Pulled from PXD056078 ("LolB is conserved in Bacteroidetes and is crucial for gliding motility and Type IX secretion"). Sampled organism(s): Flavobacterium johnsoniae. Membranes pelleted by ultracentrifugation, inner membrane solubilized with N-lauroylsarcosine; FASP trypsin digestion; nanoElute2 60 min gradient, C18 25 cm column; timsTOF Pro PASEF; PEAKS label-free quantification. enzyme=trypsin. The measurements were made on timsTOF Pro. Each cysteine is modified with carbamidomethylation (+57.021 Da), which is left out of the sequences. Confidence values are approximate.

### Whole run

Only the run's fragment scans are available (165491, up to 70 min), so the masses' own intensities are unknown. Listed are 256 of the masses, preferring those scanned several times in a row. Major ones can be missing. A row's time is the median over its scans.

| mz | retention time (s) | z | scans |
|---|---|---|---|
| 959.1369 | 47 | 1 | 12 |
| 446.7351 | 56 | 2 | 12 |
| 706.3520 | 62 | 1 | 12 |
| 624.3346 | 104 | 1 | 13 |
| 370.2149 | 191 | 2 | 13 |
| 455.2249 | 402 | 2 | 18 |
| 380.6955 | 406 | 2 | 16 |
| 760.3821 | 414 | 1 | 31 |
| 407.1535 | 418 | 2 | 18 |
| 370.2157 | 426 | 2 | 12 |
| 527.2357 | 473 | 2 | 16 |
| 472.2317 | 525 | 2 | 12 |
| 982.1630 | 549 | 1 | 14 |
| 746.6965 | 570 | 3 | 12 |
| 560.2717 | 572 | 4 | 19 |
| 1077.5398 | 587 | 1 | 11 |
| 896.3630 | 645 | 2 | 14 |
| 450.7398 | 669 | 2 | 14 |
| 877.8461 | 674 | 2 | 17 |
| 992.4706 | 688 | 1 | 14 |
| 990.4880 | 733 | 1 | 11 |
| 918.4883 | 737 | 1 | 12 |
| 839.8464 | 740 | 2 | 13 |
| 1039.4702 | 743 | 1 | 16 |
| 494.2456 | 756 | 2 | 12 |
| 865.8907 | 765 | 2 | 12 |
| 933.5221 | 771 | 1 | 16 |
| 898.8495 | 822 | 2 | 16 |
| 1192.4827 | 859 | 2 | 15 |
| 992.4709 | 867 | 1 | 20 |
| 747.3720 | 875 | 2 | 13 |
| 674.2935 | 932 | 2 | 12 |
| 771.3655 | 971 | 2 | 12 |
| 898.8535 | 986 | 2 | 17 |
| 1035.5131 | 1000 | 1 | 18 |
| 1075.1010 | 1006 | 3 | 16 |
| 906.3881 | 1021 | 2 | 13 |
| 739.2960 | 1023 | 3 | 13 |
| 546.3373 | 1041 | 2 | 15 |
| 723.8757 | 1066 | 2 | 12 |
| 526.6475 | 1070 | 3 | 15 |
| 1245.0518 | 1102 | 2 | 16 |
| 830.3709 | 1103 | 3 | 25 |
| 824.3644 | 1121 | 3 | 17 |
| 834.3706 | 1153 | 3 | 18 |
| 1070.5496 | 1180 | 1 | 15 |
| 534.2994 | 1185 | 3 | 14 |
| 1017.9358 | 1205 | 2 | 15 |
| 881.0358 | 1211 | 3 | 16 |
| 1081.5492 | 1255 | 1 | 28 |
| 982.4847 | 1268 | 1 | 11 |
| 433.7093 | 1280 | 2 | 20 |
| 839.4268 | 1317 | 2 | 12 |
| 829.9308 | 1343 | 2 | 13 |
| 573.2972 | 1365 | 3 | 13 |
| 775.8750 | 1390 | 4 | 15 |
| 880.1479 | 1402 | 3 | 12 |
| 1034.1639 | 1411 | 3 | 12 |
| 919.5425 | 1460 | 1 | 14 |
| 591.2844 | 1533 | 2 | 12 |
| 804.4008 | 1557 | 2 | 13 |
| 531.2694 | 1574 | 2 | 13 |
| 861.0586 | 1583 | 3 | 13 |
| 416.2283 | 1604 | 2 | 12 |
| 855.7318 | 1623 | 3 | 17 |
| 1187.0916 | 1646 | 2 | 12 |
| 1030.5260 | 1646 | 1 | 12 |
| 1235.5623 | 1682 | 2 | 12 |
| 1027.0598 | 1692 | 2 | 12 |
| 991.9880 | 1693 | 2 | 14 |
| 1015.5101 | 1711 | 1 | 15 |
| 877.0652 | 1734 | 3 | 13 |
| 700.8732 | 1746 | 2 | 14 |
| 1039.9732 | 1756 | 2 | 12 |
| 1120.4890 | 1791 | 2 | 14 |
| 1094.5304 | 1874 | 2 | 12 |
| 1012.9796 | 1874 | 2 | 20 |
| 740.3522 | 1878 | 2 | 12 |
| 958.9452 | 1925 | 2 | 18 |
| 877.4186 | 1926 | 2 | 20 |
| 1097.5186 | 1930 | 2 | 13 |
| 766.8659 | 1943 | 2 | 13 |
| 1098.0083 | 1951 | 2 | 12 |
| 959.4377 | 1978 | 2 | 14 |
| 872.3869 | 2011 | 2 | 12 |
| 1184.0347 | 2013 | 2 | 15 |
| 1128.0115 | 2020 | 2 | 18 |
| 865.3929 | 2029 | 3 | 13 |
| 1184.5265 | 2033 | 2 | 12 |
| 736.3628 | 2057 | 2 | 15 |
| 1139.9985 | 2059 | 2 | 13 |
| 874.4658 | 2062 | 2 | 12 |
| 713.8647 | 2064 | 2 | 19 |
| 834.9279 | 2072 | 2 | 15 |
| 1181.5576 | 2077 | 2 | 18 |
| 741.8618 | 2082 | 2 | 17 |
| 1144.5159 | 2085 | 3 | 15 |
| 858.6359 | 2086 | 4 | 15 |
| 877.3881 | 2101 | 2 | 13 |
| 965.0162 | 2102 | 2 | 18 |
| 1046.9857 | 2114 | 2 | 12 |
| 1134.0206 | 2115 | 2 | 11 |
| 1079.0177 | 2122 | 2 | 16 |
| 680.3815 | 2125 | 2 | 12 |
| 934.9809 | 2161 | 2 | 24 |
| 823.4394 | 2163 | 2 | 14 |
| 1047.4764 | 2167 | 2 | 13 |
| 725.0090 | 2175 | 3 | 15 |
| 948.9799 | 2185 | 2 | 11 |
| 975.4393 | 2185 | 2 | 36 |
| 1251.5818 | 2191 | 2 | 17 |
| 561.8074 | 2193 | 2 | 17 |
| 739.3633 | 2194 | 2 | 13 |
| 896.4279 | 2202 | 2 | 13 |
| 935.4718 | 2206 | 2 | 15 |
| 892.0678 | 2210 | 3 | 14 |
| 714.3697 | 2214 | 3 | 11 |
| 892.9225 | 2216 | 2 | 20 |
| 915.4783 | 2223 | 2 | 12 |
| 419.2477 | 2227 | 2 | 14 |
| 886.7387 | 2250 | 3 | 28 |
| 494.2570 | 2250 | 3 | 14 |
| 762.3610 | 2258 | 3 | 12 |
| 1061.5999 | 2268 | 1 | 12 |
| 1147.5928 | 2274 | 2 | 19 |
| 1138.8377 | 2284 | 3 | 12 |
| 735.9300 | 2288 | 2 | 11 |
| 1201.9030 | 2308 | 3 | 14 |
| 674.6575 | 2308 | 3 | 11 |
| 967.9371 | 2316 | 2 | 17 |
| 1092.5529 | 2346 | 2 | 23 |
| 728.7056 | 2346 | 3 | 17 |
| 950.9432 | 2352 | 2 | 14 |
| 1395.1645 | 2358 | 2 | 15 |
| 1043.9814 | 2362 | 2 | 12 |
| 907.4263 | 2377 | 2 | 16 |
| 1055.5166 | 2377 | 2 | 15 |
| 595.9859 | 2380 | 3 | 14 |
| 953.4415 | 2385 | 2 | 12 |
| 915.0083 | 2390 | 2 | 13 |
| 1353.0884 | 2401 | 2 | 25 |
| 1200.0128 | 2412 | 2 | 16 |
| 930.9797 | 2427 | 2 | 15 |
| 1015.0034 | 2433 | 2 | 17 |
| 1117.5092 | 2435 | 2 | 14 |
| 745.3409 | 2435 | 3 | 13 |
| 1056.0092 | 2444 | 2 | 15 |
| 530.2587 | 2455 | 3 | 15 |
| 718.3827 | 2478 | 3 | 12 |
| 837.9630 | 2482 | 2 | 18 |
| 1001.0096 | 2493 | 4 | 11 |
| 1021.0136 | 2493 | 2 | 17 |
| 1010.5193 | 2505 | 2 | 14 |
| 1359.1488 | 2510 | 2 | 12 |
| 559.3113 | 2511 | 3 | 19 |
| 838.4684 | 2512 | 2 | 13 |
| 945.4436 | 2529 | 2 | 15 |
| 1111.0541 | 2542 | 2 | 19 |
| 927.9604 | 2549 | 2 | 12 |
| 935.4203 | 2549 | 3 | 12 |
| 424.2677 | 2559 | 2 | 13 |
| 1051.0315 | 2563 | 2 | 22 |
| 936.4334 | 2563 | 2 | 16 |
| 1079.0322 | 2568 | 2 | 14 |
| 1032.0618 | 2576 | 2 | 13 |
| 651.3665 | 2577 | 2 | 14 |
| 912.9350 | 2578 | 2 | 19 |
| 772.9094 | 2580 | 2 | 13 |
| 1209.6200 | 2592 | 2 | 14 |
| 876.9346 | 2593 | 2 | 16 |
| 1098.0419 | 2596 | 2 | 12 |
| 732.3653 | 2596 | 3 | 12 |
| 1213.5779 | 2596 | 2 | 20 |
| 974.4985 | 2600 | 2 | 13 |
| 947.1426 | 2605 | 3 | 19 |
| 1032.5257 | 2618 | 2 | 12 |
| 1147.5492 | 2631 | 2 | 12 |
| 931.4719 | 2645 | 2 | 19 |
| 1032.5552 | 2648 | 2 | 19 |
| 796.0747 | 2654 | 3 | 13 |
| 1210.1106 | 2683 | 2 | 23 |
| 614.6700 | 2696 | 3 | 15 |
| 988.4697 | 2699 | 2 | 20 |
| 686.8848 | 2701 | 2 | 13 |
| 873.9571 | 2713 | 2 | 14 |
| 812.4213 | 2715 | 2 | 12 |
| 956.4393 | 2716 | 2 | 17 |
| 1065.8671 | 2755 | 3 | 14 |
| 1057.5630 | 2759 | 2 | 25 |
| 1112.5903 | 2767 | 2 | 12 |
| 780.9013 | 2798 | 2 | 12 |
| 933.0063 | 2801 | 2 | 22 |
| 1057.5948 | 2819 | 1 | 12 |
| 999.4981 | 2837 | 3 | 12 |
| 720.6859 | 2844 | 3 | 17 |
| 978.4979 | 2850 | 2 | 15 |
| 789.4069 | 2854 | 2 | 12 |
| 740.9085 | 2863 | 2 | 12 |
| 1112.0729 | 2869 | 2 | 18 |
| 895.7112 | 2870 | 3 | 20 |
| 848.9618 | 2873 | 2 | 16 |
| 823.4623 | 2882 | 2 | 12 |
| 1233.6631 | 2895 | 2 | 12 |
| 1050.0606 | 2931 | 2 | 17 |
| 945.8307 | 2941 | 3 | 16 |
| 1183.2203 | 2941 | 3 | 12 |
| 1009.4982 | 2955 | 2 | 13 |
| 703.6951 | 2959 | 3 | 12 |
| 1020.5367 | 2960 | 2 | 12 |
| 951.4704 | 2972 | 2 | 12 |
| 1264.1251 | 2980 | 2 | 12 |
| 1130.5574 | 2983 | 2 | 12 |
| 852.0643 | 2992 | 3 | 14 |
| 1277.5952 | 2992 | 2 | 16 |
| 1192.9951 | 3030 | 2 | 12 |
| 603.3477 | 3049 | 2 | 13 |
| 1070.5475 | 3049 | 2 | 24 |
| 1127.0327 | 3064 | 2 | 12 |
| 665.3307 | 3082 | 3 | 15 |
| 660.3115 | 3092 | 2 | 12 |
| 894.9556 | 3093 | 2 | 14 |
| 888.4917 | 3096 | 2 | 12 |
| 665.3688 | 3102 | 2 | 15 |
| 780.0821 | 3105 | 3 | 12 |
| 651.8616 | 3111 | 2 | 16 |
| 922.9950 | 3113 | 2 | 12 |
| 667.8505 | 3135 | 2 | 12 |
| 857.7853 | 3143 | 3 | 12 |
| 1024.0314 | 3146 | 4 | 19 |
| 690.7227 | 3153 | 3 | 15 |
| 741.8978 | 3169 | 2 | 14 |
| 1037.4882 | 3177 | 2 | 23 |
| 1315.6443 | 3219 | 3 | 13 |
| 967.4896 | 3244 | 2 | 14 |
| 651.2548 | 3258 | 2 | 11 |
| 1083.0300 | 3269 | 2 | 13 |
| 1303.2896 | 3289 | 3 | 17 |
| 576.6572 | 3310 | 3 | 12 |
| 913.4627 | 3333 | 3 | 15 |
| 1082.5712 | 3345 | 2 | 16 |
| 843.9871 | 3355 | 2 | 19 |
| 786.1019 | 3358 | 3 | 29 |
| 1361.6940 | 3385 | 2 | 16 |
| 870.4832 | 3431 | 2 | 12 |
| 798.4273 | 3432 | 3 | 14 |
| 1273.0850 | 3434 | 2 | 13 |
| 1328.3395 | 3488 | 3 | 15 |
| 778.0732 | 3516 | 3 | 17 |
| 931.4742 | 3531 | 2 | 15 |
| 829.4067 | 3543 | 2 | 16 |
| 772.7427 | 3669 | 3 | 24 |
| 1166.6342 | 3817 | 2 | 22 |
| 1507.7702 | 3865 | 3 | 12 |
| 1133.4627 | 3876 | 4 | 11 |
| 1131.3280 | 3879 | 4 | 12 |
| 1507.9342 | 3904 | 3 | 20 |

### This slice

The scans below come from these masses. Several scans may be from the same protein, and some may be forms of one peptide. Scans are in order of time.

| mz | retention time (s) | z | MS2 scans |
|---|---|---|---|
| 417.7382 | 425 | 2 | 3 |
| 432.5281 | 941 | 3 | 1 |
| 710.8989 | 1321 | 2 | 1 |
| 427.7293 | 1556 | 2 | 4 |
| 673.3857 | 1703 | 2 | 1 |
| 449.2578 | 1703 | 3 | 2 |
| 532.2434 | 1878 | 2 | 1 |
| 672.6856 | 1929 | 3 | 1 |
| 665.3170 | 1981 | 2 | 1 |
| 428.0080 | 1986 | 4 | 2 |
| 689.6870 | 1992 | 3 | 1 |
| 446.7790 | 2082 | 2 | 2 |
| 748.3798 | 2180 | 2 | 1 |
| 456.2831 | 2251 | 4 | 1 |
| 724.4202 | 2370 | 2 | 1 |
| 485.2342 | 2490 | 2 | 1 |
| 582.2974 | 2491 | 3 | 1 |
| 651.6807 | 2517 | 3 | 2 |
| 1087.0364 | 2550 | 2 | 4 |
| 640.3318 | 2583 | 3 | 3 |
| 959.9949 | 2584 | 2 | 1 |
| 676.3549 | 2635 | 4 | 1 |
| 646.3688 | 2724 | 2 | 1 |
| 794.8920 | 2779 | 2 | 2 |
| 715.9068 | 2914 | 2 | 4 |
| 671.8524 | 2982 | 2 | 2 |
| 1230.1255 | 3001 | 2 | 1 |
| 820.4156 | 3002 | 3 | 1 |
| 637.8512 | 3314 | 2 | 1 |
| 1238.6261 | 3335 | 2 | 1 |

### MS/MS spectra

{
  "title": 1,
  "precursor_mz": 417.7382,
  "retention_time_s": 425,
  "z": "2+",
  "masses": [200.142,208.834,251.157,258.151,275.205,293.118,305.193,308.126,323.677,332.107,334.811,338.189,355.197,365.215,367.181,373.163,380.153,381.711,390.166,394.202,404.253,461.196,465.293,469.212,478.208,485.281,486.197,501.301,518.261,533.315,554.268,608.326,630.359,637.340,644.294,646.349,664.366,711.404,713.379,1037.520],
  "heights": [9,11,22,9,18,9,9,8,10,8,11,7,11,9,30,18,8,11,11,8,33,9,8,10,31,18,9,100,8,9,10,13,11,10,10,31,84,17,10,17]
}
Assignment: AVYPEKK, probability 0.95
Protein: Uroporphyrin-III C/tetrapyrrole (Corrin/Porphyrin) methyltransferase (Fjoh_0007, A5FP30)
Peak assignments: 251.157 -> y4 2+, 275.205 -> y2, 323.677 -> y5-H2O 2+, 355.197 -> internal-PEK, 390.166 -> internal-YPE, 404.253 -> y3, 501.301 -> y4, 518.261 -> internal-YPEK, 646.349 -> y5-H2O, 664.366 -> y5

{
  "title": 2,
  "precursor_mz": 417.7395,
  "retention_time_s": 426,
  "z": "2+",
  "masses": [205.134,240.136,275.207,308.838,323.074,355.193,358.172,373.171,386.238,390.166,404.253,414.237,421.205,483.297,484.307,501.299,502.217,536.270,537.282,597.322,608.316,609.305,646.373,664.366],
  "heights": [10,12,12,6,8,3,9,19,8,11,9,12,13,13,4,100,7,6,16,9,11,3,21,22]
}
Same precursor as scan 1 and at about the same time. Recurring here: scan 1's y2, y3, y4 and y5.
Assignment: AVYPEKK, probability 0.99
Protein: Uroporphyrin-III C/tetrapyrrole (Corrin/Porphyrin) methyltransferase (Fjoh_0007, A5FP30)
Peak assignments: 275.207 -> y2, 386.238 -> y3-H2O, 390.166 -> internal-YPE, 404.253 -> y3, 483.297 -> y4-H2O, 501.299 -> y4, 664.366 -> y5

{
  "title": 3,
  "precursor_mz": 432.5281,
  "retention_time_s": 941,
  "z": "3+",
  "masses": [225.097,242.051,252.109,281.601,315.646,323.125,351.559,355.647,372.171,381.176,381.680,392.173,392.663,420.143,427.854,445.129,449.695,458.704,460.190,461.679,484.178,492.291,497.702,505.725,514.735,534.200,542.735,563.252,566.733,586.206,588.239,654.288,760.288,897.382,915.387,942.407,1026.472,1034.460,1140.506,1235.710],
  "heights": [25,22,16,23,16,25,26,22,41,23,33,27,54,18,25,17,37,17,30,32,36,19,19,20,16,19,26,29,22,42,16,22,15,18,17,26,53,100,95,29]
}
Assignment: unidentified

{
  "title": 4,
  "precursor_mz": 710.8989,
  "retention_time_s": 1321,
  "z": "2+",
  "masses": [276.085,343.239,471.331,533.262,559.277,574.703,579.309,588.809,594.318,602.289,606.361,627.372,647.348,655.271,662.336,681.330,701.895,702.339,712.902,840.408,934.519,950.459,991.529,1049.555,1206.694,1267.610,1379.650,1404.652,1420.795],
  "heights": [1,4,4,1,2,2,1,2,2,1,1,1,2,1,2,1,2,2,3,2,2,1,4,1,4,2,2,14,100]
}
Assignment: KSTLGFCGVKPVK, probability 0.90
Protein: NAD(P)H dehydrogenase (Quinone) (Fjoh_4532, A5FB81)
Peak assignments: 343.239 -> y3, 471.331 -> y4, 579.309 -> b11-H2O 2+, 701.895 -> p-H2O 2+, 934.519 -> y8, 950.459 -> b9, 991.529 -> y9, 1420.795 -> p

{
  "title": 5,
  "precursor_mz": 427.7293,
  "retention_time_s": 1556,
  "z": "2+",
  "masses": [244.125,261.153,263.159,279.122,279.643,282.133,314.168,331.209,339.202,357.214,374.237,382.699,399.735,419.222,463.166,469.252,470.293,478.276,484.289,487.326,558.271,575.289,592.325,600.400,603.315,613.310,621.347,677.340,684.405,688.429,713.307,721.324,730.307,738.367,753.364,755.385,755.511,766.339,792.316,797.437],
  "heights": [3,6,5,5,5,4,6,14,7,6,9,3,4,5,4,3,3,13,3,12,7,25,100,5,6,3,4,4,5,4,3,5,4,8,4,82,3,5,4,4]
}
Assignment: VYNFGVR, probability 0.99
Protein: NAD(P)H dehydrogenase (Quinone) (Fjoh_4532, A5FB81)
Peak assignments: 331.209 -> y3, 419.222 -> p-NH3 2+, 478.276 -> y4, 575.289 -> y5-NH3, 592.325 -> y5, 738.367 -> y6-NH3, 755.385 -> y6

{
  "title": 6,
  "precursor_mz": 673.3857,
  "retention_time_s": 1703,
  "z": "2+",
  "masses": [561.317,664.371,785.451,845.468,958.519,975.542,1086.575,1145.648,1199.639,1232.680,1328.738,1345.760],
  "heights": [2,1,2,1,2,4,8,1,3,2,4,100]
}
Assignment: LSFGRPSVNQLK, probability 0.99
Protein: NAD(P)H dehydrogenase (Quinone) (Fjoh_4532, A5FB81)
Peak assignments: 561.317 -> b5, 785.451 -> y7, 958.519 -> b9, 1086.575 -> b10, 1145.648 -> y10, 1232.680 -> y11, 1345.760 -> p

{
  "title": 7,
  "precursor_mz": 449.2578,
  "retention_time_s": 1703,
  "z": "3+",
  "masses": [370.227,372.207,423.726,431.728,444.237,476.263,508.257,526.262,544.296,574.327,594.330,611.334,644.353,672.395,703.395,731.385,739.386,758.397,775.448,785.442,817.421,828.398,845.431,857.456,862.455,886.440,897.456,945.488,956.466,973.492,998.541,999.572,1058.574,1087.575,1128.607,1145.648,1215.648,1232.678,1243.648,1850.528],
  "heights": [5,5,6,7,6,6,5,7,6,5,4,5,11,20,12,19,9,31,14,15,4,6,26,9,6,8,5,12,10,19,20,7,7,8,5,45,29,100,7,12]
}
The same neutral mass as scan 6, in a different charge state and at about the same time. The peaks in common include scan 6's y7, y10 and y11.
Assignment: LSFGRPSVNQLK, probability 0.80
Protein: NAD(P)H dehydrogenase (Quinone) (Fjoh_4532, A5FB81), if the peptide is right
Peak assignments: 526.262 -> internal-PSVNQ, 544.296 -> b5-NH3, 785.442 -> y7, 1128.607 -> y10-NH3, 1145.648 -> y10, 1215.648 -> y11-NH3, 1232.678 -> y11

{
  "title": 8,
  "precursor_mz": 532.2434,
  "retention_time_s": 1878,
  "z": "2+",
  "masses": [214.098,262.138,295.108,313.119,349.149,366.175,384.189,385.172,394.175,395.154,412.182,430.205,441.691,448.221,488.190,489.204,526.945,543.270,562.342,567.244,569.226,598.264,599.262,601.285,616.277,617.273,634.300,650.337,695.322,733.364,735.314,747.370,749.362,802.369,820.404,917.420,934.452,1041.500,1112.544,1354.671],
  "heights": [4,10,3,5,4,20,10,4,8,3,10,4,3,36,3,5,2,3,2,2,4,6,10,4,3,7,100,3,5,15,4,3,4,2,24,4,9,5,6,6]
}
Assignment: ENSVWWDK, probability 0.99
Protein: NAD(P)H dehydrogenase (Quinone) (Fjoh_4532, A5FB81)
Peak assignments: 262.138 -> y2, 313.119 -> b3-H2O, 412.182 -> b4-H2O, 430.205 -> y3-H2O, 448.221 -> y3, 598.264 -> b5-H2O, 616.277 -> b5, 617.273 -> y4-NH3, 634.300 -> y4, 733.364 -> y5, 820.404 -> y6, 917.420 -> y7-NH3, 934.452 -> y7

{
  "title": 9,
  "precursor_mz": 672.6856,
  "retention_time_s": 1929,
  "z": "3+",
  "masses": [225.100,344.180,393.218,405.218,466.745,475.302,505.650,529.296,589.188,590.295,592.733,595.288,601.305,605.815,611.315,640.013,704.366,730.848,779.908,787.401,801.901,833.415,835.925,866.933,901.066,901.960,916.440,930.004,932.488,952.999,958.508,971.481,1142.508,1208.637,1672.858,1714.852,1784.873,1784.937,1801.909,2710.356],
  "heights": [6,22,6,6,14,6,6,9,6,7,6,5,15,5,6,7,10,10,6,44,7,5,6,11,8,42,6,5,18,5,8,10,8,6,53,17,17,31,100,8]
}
Assignment: TIEVIDHYIVENDKTAR, probability 0.99
Protein: Uroporphyrin-III C/tetrapyrrole (Corrin/Porphyrin) methyltransferase (Fjoh_0007, A5FP30)
Peak assignments: 344.180 -> b3, 466.745 -> y8 2+, 475.302 -> y4, 601.305 -> y15 3+, 704.366 -> y6, 730.848 -> y12 2+, 787.401 -> y13 2+, 833.415 -> y7, 932.488 -> y8, 971.481 -> b8, 1208.637 -> y10, 1672.858 -> y14, 1784.873 -> y15-NH3, 1801.909 -> y15

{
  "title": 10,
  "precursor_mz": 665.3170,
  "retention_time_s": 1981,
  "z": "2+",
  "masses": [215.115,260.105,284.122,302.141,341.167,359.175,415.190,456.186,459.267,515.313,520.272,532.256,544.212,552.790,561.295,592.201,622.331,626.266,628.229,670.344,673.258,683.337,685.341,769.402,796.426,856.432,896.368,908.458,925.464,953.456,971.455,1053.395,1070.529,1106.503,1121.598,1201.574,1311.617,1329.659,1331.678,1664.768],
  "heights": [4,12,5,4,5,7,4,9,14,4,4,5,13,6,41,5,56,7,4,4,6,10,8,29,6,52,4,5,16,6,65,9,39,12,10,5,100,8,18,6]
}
Assignment: QMVDSFYANVR, probability 0.99
Protein: Hemoglobin (SAMN05444388_11389, A0A1M5UBQ5) (or a close relative)
Peak assignments: 260.105 -> b2, 341.167 -> b3-H2O, 359.175 -> b3, 456.186 -> b4-H2O, 459.267 -> y4, 544.212 -> b5-NH3, 622.331 -> y5, 769.402 -> y6, 856.432 -> y7, 953.456 -> y8-H2O, 971.455 -> y8, 1070.529 -> y9, 1201.574 -> y10

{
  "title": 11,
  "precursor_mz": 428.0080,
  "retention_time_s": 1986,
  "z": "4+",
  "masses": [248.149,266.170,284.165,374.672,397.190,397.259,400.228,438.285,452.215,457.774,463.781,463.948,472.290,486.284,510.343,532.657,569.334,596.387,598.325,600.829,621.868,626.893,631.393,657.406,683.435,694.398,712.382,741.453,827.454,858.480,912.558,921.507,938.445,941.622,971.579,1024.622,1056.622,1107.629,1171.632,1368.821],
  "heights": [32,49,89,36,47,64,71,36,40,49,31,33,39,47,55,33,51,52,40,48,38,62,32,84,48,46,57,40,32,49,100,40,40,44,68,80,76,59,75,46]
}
Assignment: IDIDKRPTIFIIHK, probability 0.90
Protein: Uroporphyrin-III C/tetrapyrrole (Corrin/Porphyrin) methyltransferase (Fjoh_0007, A5FP30)
Peak assignments: 284.165 -> b5-H2O 2+, 397.259 -> y3, 510.343 -> y4, 532.657 -> y13 3+, 626.893 -> y10 2+, 657.406 -> y5, 921.507 -> b8-H2O

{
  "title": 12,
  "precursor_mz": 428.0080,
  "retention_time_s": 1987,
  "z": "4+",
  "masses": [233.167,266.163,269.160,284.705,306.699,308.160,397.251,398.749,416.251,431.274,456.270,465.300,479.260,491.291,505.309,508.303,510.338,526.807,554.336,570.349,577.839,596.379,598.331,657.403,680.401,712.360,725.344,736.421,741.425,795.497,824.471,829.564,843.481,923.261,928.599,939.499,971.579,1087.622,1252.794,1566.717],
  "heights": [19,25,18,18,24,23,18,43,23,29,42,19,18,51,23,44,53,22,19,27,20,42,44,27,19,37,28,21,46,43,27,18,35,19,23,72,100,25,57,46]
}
Same precursor as scan 11 and at about the same time. Shared peaks include scan 11's y3, y4 and y5.
Assignment: IDIDKRPTIFIIHK, probability 0.90
Protein: Uroporphyrin-III C/tetrapyrrole (Corrin/Porphyrin) methyltransferase (Fjoh_0007, A5FP30)
Peak assignments: 397.251 -> y3, 510.338 -> y4, 526.807 -> b9 2+, 554.336 -> y9-NH3 2+, 657.403 -> y5, 741.425 -> b6, 1252.794 -> y10

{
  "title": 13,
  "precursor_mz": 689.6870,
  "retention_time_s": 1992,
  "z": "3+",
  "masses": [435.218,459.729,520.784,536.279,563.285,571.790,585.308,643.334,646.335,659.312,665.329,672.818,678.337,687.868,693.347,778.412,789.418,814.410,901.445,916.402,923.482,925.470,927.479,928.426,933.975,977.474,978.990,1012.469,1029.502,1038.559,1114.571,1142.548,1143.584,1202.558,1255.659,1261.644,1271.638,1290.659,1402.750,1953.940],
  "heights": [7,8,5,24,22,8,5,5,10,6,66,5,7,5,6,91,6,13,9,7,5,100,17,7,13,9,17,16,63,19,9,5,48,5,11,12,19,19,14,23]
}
Assignment: LSQDKNQSQIFIETPYR, probability 0.50; or LSQDKNQSQLFIETPYR, probability 0.50
Protein: Uroporphyrin-III C/tetrapyrrole (Corrin/Porphyrin) methyltransferase (Fjoh_0007, A5FP30)
Peak assignments (best match): 536.279 -> y4, 563.285 -> b10-NH3 2+, 571.790 -> b10 2+, 665.329 -> y5, 693.347 -> b12-NH3 2+, 778.412 -> y6, 814.410 -> b7, 901.445 -> b8, 925.470 -> y7, 933.975 -> y15 2+, 977.474 -> y16 2+, 1012.469 -> b9-NH3, 1029.502 -> b9, 1038.559 -> y8, 1271.638 -> b11-H2O, 1402.750 -> b12, 1953.940 -> y16

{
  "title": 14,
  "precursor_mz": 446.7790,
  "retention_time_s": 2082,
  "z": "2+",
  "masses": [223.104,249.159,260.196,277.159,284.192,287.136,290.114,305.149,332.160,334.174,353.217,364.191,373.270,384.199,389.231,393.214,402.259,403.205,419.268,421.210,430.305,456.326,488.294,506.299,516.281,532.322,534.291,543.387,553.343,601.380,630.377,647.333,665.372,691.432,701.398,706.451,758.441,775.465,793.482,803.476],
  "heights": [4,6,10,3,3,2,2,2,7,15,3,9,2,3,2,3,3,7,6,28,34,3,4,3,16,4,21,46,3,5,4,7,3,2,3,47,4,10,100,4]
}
Assignment: VSYIGIIK, probability 0.99
Protein: NAD(P)H dehydrogenase (Quinone) (Fjoh_4532, A5FB81)
Peak assignments: 260.196 -> y2, 332.160 -> b3-H2O, 334.174 -> internal-YIG, 421.210 -> internal-SYIG, 430.305 -> y4, 543.387 -> y5, 706.451 -> y6, 775.465 -> y7-H2O, 793.482 -> y7

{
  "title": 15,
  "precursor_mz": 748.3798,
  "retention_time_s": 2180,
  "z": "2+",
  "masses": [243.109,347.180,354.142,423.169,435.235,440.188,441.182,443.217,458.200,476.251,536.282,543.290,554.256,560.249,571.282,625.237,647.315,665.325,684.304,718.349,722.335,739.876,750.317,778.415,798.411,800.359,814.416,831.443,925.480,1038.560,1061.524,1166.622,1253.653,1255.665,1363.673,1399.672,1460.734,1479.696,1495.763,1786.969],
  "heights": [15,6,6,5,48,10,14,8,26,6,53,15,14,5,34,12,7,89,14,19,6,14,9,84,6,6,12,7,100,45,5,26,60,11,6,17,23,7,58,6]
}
Assignment: NQSQLFIETPYR, probability 0.50; or NQSQIFIETPYR, probability 0.50
Protein: Uroporphyrin-III C/tetrapyrrole (Corrin/Porphyrin) methyltransferase (Fjoh_0007, A5FP30)
Peak assignments (best match): 243.109 -> b2, 435.235 -> y3, 440.188 -> b4-H2O, 458.200 -> b4, 476.251 -> internal-SQLF, 536.282 -> y4, 543.290 -> a5, 554.256 -> b5-NH3, 571.282 -> b5, 647.315 -> y5-H2O, 665.325 -> y5, 718.349 -> b6, 739.876 -> p-NH3 2+, 778.415 -> y6, 814.416 -> b7-NH3, 831.443 -> b7, 925.480 -> y7, 1038.560 -> y8, 1061.524 -> b9, 1166.622 -> y9, 1253.653 -> y10, 1495.763 -> p

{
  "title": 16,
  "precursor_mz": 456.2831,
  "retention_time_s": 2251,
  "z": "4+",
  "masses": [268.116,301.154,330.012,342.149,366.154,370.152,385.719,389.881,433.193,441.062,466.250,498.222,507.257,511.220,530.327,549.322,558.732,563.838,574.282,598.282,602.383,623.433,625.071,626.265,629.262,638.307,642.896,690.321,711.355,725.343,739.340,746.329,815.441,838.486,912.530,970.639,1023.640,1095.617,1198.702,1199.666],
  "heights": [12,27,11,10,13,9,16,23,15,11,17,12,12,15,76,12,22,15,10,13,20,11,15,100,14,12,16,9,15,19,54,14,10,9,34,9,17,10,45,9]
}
Assignment: no peptide assigned

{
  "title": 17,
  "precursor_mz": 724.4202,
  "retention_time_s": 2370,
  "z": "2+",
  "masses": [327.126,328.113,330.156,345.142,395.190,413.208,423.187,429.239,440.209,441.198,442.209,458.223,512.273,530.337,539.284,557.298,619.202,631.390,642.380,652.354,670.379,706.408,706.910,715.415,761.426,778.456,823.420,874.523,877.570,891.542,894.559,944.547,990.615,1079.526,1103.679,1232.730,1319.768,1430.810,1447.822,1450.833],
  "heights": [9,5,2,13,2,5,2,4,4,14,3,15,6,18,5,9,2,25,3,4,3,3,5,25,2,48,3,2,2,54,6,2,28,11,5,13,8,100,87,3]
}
Assignment: QSELVLFTLNKR, probability 0.99
Protein: Uroporphyrin-III C/tetrapyrrole (Corrin/Porphyrin) methyltransferase (Fjoh_0007, A5FP30)
Peak assignments: 327.126 -> b3-H2O, 328.113 -> b3-NH3, 345.142 -> b3, 440.209 -> b4-H2O, 441.198 -> b4-NH3, 458.223 -> b4, 530.337 -> y4, 539.284 -> b5-H2O, 557.298 -> b5, 631.390 -> y5, 642.380 -> a6, 652.354 -> b6-H2O, 670.379 -> b6, 715.415 -> p-H2O 2+, 761.426 -> y6-NH3, 778.456 -> y6, 874.523 -> y7-NH3, 891.542 -> y7, 990.615 -> y8, 1103.679 -> y9, 1232.730 -> y10, 1319.768 -> y11, 1447.822 -> p

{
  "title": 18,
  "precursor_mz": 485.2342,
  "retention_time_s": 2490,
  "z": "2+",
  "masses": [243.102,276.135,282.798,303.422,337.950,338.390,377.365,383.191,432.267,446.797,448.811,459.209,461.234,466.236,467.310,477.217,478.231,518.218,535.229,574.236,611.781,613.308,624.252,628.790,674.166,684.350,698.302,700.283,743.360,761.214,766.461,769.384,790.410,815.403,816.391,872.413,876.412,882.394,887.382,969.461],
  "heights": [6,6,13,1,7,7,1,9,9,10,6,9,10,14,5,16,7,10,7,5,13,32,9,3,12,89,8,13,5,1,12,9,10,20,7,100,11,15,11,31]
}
Assignment: PGMAFQYR, probability 0.99
Protein: NAD(P)H dehydrogenase (Quinone) (Fjoh_4532, A5FB81)
Peak assignments: 276.135 -> internal-FQ, 466.236 -> y3, 613.308 -> y4, 684.350 -> y5, 815.403 -> y6, 872.413 -> y7, 969.461 -> p

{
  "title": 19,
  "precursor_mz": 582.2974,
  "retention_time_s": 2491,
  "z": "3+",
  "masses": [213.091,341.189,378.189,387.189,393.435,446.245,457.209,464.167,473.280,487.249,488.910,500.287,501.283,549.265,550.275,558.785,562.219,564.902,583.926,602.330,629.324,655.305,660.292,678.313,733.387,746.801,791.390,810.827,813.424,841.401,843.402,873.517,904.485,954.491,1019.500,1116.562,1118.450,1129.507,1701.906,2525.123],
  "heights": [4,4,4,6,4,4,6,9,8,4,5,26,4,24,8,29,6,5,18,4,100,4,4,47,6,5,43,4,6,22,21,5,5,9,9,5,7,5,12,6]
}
Assignment: RTELEPDLLESWEK, probability 0.99
Protein: NAD(P)H dehydrogenase (Quinone) (Fjoh_4532, A5FB81)
Peak assignments: 387.189 -> y6-H2O 2+, 500.287 -> b4, 549.265 -> y4, 550.275 -> y9-NH3 2+, 558.785 -> y9 2+, 629.324 -> b5, 660.292 -> y5-H2O, 678.313 -> y5, 791.390 -> y6, 841.401 -> b7, 904.485 -> y7, 954.491 -> b8, 1019.500 -> y8, 1116.562 -> y9

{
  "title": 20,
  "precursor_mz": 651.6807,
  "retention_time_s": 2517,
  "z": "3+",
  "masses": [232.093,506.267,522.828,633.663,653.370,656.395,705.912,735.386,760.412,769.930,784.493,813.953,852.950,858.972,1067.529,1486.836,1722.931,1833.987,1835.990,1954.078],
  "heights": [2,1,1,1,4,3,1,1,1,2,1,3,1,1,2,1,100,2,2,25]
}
Assignment: TEPSEHLDFIKPLLEGK, probability 0.90
Protein: Uroporphyrin-III C/tetrapyrrole (Corrin/Porphyrin) methyltransferase (Fjoh_0007, A5FP30)
Peak assignments: 522.828 -> y9 2+, 656.395 -> y6, 769.930 -> y13 2+, 784.493 -> y7, 1722.931 -> y15, 1833.987 -> y16-H2O

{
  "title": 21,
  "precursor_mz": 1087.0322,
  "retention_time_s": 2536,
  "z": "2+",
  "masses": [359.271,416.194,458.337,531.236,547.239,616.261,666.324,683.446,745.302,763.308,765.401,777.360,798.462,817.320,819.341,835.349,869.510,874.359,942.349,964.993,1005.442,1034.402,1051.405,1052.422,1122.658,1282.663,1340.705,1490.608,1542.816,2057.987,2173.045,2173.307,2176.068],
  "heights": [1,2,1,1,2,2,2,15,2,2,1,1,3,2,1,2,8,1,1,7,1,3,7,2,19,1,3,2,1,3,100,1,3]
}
Assignment: NMGLMSEAGCPGVADPGAVIVK, probability 0.90
Protein: Uroporphyrin-III C/tetrapyrrole (Corrin/Porphyrin) methyltransferase (Fjoh_0007, A5FP30)
Peak assignments: 359.271 -> y3, 416.194 -> b4, 458.337 -> y4, 547.239 -> b5, 616.261 -> b6-H2O, 683.446 -> y7, 745.302 -> b7-H2O, 763.308 -> b7, 798.462 -> y8, 817.320 -> b8-NH3, 869.510 -> y9, 874.359 -> b9-NH3, 1051.405 -> b10, 1122.658 -> y12, 1282.663 -> y13, 1490.608 -> b15, 2173.045 -> p

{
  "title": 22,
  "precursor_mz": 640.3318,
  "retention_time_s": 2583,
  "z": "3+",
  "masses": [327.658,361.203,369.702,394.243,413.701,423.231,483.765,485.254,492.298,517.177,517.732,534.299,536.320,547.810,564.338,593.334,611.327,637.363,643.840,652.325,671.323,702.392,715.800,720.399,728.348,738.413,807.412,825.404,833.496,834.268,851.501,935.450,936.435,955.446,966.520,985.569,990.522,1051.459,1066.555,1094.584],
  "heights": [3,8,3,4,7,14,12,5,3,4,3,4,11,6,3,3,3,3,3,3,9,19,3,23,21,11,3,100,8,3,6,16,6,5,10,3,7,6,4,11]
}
Assignment: TAHIITTLDQPGWFYR, probability 0.99
Protein: NAD(P)H dehydrogenase (Quinone) (Fjoh_4532, A5FB81)
Peak assignments: 327.658 -> y4-NH3 2+, 423.231 -> b4, 483.765 -> b9 2+, 485.254 -> y3, 536.320 -> b5, 637.363 -> b6, 671.323 -> y4, 720.399 -> b7-H2O, 728.348 -> y5, 738.413 -> b7, 825.404 -> y6, 833.496 -> b8-H2O, 851.501 -> b8, 936.435 -> y7-NH3, 966.520 -> b9, 1051.459 -> y8-NH3, 1094.584 -> b10

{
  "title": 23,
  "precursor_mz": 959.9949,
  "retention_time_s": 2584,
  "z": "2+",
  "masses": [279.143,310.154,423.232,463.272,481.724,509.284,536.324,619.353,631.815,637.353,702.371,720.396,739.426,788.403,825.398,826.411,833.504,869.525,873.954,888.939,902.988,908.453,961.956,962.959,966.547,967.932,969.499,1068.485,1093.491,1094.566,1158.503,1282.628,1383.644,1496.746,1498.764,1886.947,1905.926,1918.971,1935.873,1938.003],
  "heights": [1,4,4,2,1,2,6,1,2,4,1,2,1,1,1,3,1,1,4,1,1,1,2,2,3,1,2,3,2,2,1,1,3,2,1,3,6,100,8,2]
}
The same neutral mass as scan 22, at another charge and at about the same time. Recurring here: scan 22's b4, b5, b10 and y6.
Assignment: TAHIITTLDQPGWFYR, probability 0.90
Protein: NAD(P)H dehydrogenase (Quinone) (Fjoh_4532, A5FB81)
Peak assignments: 310.154 -> b3, 423.232 -> b4, 536.324 -> b5, 619.353 -> b6-H2O, 720.396 -> b7-H2O, 825.398 -> y6, 833.504 -> b8-H2O, 873.954 -> y14 2+, 1068.485 -> y8, 1094.566 -> b10, 1282.628 -> y10, 1383.644 -> y11, 1496.746 -> y12, 1918.971 -> p

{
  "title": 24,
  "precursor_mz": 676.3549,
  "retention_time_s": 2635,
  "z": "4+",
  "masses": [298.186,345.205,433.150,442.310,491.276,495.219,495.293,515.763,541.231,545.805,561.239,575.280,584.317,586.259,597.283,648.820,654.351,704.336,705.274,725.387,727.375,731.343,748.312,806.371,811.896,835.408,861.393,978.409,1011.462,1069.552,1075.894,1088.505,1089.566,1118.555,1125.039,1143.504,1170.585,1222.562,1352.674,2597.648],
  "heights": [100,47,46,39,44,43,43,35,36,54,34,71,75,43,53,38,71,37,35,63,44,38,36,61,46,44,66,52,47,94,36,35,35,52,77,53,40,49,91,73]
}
Assignment: NILIINGHPNPDSFNFAIAESYKK, probability 0.55
Protein: NAD(P)H dehydrogenase (Quinone) (Fjoh_4532, A5FB81), if the peptide is right
Peak assignments: 654.351 -> y5, 725.387 -> y6, 1089.566 -> b20 2+, 1125.039 -> y20 2+

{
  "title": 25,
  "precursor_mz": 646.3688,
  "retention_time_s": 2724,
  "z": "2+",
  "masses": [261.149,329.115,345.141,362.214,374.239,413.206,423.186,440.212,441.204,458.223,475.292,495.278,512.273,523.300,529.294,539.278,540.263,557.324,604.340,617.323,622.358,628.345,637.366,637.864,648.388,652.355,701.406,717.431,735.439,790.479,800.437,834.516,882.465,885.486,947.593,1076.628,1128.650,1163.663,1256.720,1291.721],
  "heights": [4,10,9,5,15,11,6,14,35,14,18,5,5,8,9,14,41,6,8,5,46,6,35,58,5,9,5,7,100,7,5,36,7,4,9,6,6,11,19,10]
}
Against scan 17, the neutral mass is about 156.10 Da lighter. Recurring here: that scan's b3 and b4. Shifted by that mass: scan 17's y4 to 374.239 (y3 here), y5 to 475.292 (y4 here), y6 to 622.358 (y5 here), y7 to 735.439 (y6 here), y8 to 834.516 (y7 here).
Assignment: QSELVLFTLNK, probability 0.99
Protein: Uroporphyrin-III C/tetrapyrrole (Corrin/Porphyrin) methyltransferase (Fjoh_0007, A5FP30)
Peak assignments: 345.141 -> b3, 374.239 -> y3, 440.212 -> b4-H2O, 441.204 -> b4-NH3, 458.223 -> b4, 475.292 -> y4, 539.278 -> b5-H2O, 540.263 -> b5-NH3, 604.340 -> y5-H2O, 622.358 -> y5, 637.366 -> p-H2O 2+, 637.864 -> p-NH3 2+, 652.355 -> b6-H2O, 717.431 -> y6-H2O, 735.439 -> y6, 834.516 -> y7, 947.593 -> y8, 1076.628 -> y9, 1163.663 -> y10, 1291.721 -> p

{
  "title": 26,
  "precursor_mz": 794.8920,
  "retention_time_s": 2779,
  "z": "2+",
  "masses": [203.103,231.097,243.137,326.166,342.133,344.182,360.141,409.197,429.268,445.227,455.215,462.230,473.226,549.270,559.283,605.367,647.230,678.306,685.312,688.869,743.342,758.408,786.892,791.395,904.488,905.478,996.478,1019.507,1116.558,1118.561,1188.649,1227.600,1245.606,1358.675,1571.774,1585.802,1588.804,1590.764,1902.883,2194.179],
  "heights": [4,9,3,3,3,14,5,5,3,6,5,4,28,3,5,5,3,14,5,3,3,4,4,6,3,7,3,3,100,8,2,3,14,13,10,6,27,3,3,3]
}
Relative to scan 19, this peptide measures about 156.10 Da lighter. Shared peaks include scan 19's y4, y5, y6, y7, y8 and y9. Moved by the same mass: that scan's b4 to 344.182 (b3 here), b5 to 473.226 (b4 here), b7 to 685.312 (b6 here).
Assignment: TELEPDLLESWEK, probability 0.99
Protein: NAD(P)H dehydrogenase (Quinone) (Fjoh_4532, A5FB81)
Peak assignments: 203.103 -> a2, 231.097 -> b2, 326.166 -> b3-H2O, 342.133 -> internal-EPD, 344.182 -> b3, 445.227 -> a4, 455.215 -> b4-H2O, 462.230 -> y3, 473.226 -> b4, 549.270 -> y4, 678.306 -> y5, 685.312 -> b6, 791.395 -> y6, 904.488 -> y7, 1019.507 -> y8, 1116.558 -> y9, 1227.600 -> y10-H2O, 1245.606 -> y10, 1358.675 -> y11

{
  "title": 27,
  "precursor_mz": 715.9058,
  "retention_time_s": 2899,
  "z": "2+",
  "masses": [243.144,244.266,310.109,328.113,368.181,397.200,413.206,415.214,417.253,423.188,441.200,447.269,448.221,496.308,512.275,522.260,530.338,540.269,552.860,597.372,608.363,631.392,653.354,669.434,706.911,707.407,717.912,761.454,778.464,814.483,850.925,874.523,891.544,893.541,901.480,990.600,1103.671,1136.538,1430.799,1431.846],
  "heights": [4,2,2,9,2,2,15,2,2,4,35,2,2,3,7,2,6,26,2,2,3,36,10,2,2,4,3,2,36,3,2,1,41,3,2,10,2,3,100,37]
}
Against scan 17, this peptide measures about 17.03 Da lighter. Shared peaks include that scan's y4, y5, y6, y7 and y8. Shifted by that mass: that scan's b3 to 328.113, b4 to 441.200, b5 to 540.269, b6 to 653.354.
Assignment: [Gln->pyro-Glu]-QSELVLFTLNKR, probability 0.99
Protein: Uroporphyrin-III C/tetrapyrrole (Corrin/Porphyrin) methyltransferase (Fjoh_0007, A5FP30)
Peak assignments: 243.144 -> internal-NK, 310.109 -> b3-H2O, 328.113 -> b3, 413.206 -> a4, 417.253 -> y3, 423.188 -> b4-H2O, 441.200 -> b4, 512.275 -> a5, 522.260 -> b5-H2O, 530.338 -> y4, 540.269 -> b5, 608.363 -> y10-NH3 2+, 631.392 -> y5, 653.354 -> b6, 706.911 -> p-H2O 2+, 778.464 -> y6, 874.523 -> y7-NH3, 891.544 -> y7, 901.480 -> b8, 990.600 -> y8, 1430.799 -> p

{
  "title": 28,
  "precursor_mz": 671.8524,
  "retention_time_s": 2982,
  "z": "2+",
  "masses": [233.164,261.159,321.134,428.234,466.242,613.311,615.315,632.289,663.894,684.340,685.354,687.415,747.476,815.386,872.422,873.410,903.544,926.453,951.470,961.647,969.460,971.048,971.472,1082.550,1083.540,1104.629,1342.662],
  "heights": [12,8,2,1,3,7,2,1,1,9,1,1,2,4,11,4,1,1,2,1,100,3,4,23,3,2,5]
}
Compared with scan 18, this peptide measures about 373.24 Da heavier. The peaks in common include that scan's y3, y4, y5, y6 and y7.
Assignment: LFLPGMAFQYR, probability 0.99
Protein: NAD(P)H dehydrogenase (Quinone) (Fjoh_4532, A5FB81)
Peak assignments: 233.164 -> a2, 261.159 -> b2, 466.242 -> y3, 613.311 -> y4, 615.315 -> y10 2+, 632.289 -> internal-PGMAFQ, 684.340 -> y5, 815.386 -> y6, 872.422 -> y7, 969.460 -> y8, 1082.550 -> y9

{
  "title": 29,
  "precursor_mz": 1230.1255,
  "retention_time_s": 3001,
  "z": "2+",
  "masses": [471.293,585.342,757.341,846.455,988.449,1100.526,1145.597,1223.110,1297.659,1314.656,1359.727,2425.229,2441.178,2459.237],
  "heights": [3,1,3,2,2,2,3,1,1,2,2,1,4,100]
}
Assignment: GADASGAQVETITIADLNFNPNLK, probability 0.90
Protein: NAD(P)H dehydrogenase (Quinone) (Fjoh_4532, A5FB81)
Peak assignments: 471.293 -> y4, 585.342 -> y5, 757.341 -> b9, 846.455 -> y7, 1100.526 -> b12, 1145.597 -> y10, 1314.656 -> b14, 1359.727 -> y12, 2459.237 -> p

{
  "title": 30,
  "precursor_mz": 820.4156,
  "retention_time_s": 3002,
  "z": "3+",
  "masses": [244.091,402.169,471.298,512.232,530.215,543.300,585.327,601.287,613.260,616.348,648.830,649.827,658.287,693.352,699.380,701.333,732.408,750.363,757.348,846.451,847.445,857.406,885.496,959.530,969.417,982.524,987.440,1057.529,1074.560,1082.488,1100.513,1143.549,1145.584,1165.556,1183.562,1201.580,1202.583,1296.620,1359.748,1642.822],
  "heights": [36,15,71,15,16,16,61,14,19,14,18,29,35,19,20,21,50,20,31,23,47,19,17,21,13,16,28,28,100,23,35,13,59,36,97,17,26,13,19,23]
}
Same neutral mass as scan 29, at another charge and at about the same time. The peaks in common include scan 29's b9, b12, y4, y7, y10 and y12.
Assignment: GADASGAQVETITIADLNFNPNLK, probability 0.99
Protein: NAD(P)H dehydrogenase (Quinone) (Fjoh_4532, A5FB81)
Peak assignments: 244.091 -> b3, 402.169 -> b5, 471.298 -> y4, 530.215 -> b7, 585.327 -> y5, 658.287 -> b8, 732.408 -> y6, 757.348 -> b9, 846.451 -> y7, 959.530 -> y8, 969.417 -> b11-H2O, 987.440 -> b11, 1057.529 -> y9-NH3, 1074.560 -> y9, 1100.513 -> b12, 1145.584 -> y10, 1183.562 -> b13-H2O, 1201.580 -> b13, 1296.620 -> b14-H2O, 1359.748 -> y12

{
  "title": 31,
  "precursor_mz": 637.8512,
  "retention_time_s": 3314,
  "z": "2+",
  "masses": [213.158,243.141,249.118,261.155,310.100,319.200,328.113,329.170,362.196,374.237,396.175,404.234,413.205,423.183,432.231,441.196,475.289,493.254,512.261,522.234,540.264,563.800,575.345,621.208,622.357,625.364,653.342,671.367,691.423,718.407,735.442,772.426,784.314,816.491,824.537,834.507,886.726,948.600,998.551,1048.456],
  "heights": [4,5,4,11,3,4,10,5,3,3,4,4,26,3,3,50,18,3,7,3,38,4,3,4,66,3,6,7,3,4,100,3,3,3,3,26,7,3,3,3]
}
Relative to scan 25, the neutral mass is about 17.04 Da lighter. Recurring here: scan 25's y3, y4, y5, y6 and y7. Shifted by that mass: that scan's b3 to 328.113, b4 to 441.196.
Assignment: [Gln->pyro-Glu]-QSELVLFTLNK, probability 0.99
Protein: Uroporphyrin-III C/tetrapyrrole (Corrin/Porphyrin) methyltransferase (Fjoh_0007, A5FP30)
Peak assignments: 213.158 -> internal-LV, 261.155 -> y2, 310.100 -> b3-H2O, 328.113 -> b3, 374.237 -> y3, 413.205 -> a4, 423.183 -> b4-H2O, 441.196 -> b4, 475.289 -> y4, 540.264 -> b5, 622.357 -> y5, 653.342 -> b6, 718.407 -> y6-NH3, 735.442 -> y6, 816.491 -> y7-H2O, 834.507 -> y7

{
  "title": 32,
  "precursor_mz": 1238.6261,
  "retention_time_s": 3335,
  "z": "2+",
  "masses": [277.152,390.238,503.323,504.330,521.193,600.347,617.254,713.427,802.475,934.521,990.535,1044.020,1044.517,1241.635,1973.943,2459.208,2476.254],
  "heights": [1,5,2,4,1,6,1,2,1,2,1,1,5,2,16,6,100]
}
Assignment: LYLIPTTMGESDPMDVLPQTVR, probability 0.90
Protein: Uroporphyrin-III C/tetrapyrrole (Corrin/Porphyrin) methyltransferase (Fjoh_0007, A5FP30)
Peak assignments: 277.152 -> b2, 390.238 -> b3, 503.323 -> b4, 600.347 -> y5, 713.427 -> y6, 802.475 -> b7, 990.535 -> b9, 1044.020 -> y19 2+, 1973.943 -> b18, 2476.254 -> p

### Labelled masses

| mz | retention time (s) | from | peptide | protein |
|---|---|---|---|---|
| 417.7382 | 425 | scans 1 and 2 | AVYPEKK | Uroporphyrin-III C/tetrapyrrole (Corrin/Porphyrin) methyltransferase (A5FP30) |
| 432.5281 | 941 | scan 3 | unknown | - |
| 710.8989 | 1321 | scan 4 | KSTLGFCGVKPVK | NAD(P)H dehydrogenase (Quinone) (A5FB81) |
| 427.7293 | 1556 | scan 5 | VYNFGVR | NAD(P)H dehydrogenase (Quinone) (A5FB81) |
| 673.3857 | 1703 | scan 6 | LSFGRPSVNQLK | NAD(P)H dehydrogenase (Quinone) (A5FB81) |
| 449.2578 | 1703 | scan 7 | LSFGRPSVNQLK (uncertain) | NAD(P)H dehydrogenase (Quinone) (A5FB81), if the peptide is right |
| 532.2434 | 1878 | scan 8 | ENSVWWDK | NAD(P)H dehydrogenase (Quinone) (A5FB81) |
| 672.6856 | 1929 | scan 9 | TIEVIDHYIVENDKTAR | Uroporphyrin-III C/tetrapyrrole (Corrin/Porphyrin) methyltransferase (A5FP30) |
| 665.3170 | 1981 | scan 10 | QMVDSFYANVR | Hemoglobin (A0A1M5UBQ5) (or a close relative) |
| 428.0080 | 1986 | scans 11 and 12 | IDIDKRPTIFIIHK | Uroporphyrin-III C/tetrapyrrole (Corrin/Porphyrin) methyltransferase (A5FP30) |
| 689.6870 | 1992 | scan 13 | LSQDKNQSQIFIETPYR (I or L uncertain) | Uroporphyrin-III C/tetrapyrrole (Corrin/Porphyrin) methyltransferase (A5FP30) |
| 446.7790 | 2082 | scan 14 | VSYIGIIK | NAD(P)H dehydrogenase (Quinone) (A5FB81) |
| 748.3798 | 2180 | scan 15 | NQSQLFIETPYR (I or L uncertain) | Uroporphyrin-III C/tetrapyrrole (Corrin/Porphyrin) methyltransferase (A5FP30) |
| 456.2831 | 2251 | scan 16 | unknown | - |
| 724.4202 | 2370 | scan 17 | QSELVLFTLNKR | Uroporphyrin-III C/tetrapyrrole (Corrin/Porphyrin) methyltransferase (A5FP30) |
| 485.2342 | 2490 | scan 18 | PGMAFQYR | NAD(P)H dehydrogenase (Quinone) (A5FB81) |
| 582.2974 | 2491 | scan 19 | RTELEPDLLESWEK | NAD(P)H dehydrogenase (Quinone) (A5FB81) |
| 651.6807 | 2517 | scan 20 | TEPSEHLDFIKPLLEGK | Uroporphyrin-III C/tetrapyrrole (Corrin/Porphyrin) methyltransferase (A5FP30) |
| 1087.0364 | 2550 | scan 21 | NMGLMSEAGCPGVADPGAVIVK | Uroporphyrin-III C/tetrapyrrole (Corrin/Porphyrin) methyltransferase (A5FP30) |
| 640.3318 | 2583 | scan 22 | TAHIITTLDQPGWFYR | NAD(P)H dehydrogenase (Quinone) (A5FB81) |
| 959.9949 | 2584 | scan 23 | TAHIITTLDQPGWFYR | NAD(P)H dehydrogenase (Quinone) (A5FB81) |
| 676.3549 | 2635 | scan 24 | NILIINGHPNPDSFNFAIAESYKK (uncertain) | NAD(P)H dehydrogenase (Quinone) (A5FB81), if the peptide is right |
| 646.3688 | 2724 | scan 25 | QSELVLFTLNK | Uroporphyrin-III C/tetrapyrrole (Corrin/Porphyrin) methyltransferase (A5FP30) |
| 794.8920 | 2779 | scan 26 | TELEPDLLESWEK | NAD(P)H dehydrogenase (Quinone) (A5FB81) |
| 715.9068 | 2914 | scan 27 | [Gln->pyro-Glu]-QSELVLFTLNKR | Uroporphyrin-III C/tetrapyrrole (Corrin/Porphyrin) methyltransferase (A5FP30) |
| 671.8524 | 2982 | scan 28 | LFLPGMAFQYR | NAD(P)H dehydrogenase (Quinone) (A5FB81) |
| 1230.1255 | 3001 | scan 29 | GADASGAQVETITIADLNFNPNLK | NAD(P)H dehydrogenase (Quinone) (A5FB81) |
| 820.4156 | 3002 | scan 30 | GADASGAQVETITIADLNFNPNLK | NAD(P)H dehydrogenase (Quinone) (A5FB81) |
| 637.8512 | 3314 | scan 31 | [Gln->pyro-Glu]-QSELVLFTLNK | Uroporphyrin-III C/tetrapyrrole (Corrin/Porphyrin) methyltransferase (A5FP30) |
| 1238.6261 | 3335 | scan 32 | LYLIPTTMGESDPMDVLPQTVR | Uroporphyrin-III C/tetrapyrrole (Corrin/Porphyrin) methyltransferase (A5FP30) |

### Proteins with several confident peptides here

- Scans 1, 2, 9, 11, 12, 13, 15, 17, 20, 21, 25, 27, 31 and 32: 10 peptides of Uroporphyrin-III C/tetrapyrrole (Corrin/Porphyrin) methyltransferase (Fjoh_0007, A5FP30). These scans cover residues 7-28, 30-46, 51-108, 163-179 and 223-236 of its 237 residues.
- Scans 4, 5, 6, 8, 14, 18, 19, 22, 23, 26, 28, 29 and 30: 11 peptides of NAD(P)H dehydrogenase (Quinone) (Fjoh_4532, A5FB81). These scans cover residues 27-50, 56-69, 98-116, 122-170 and 184-190 of its 192 residues. Scans 7 and 24 may belong here too.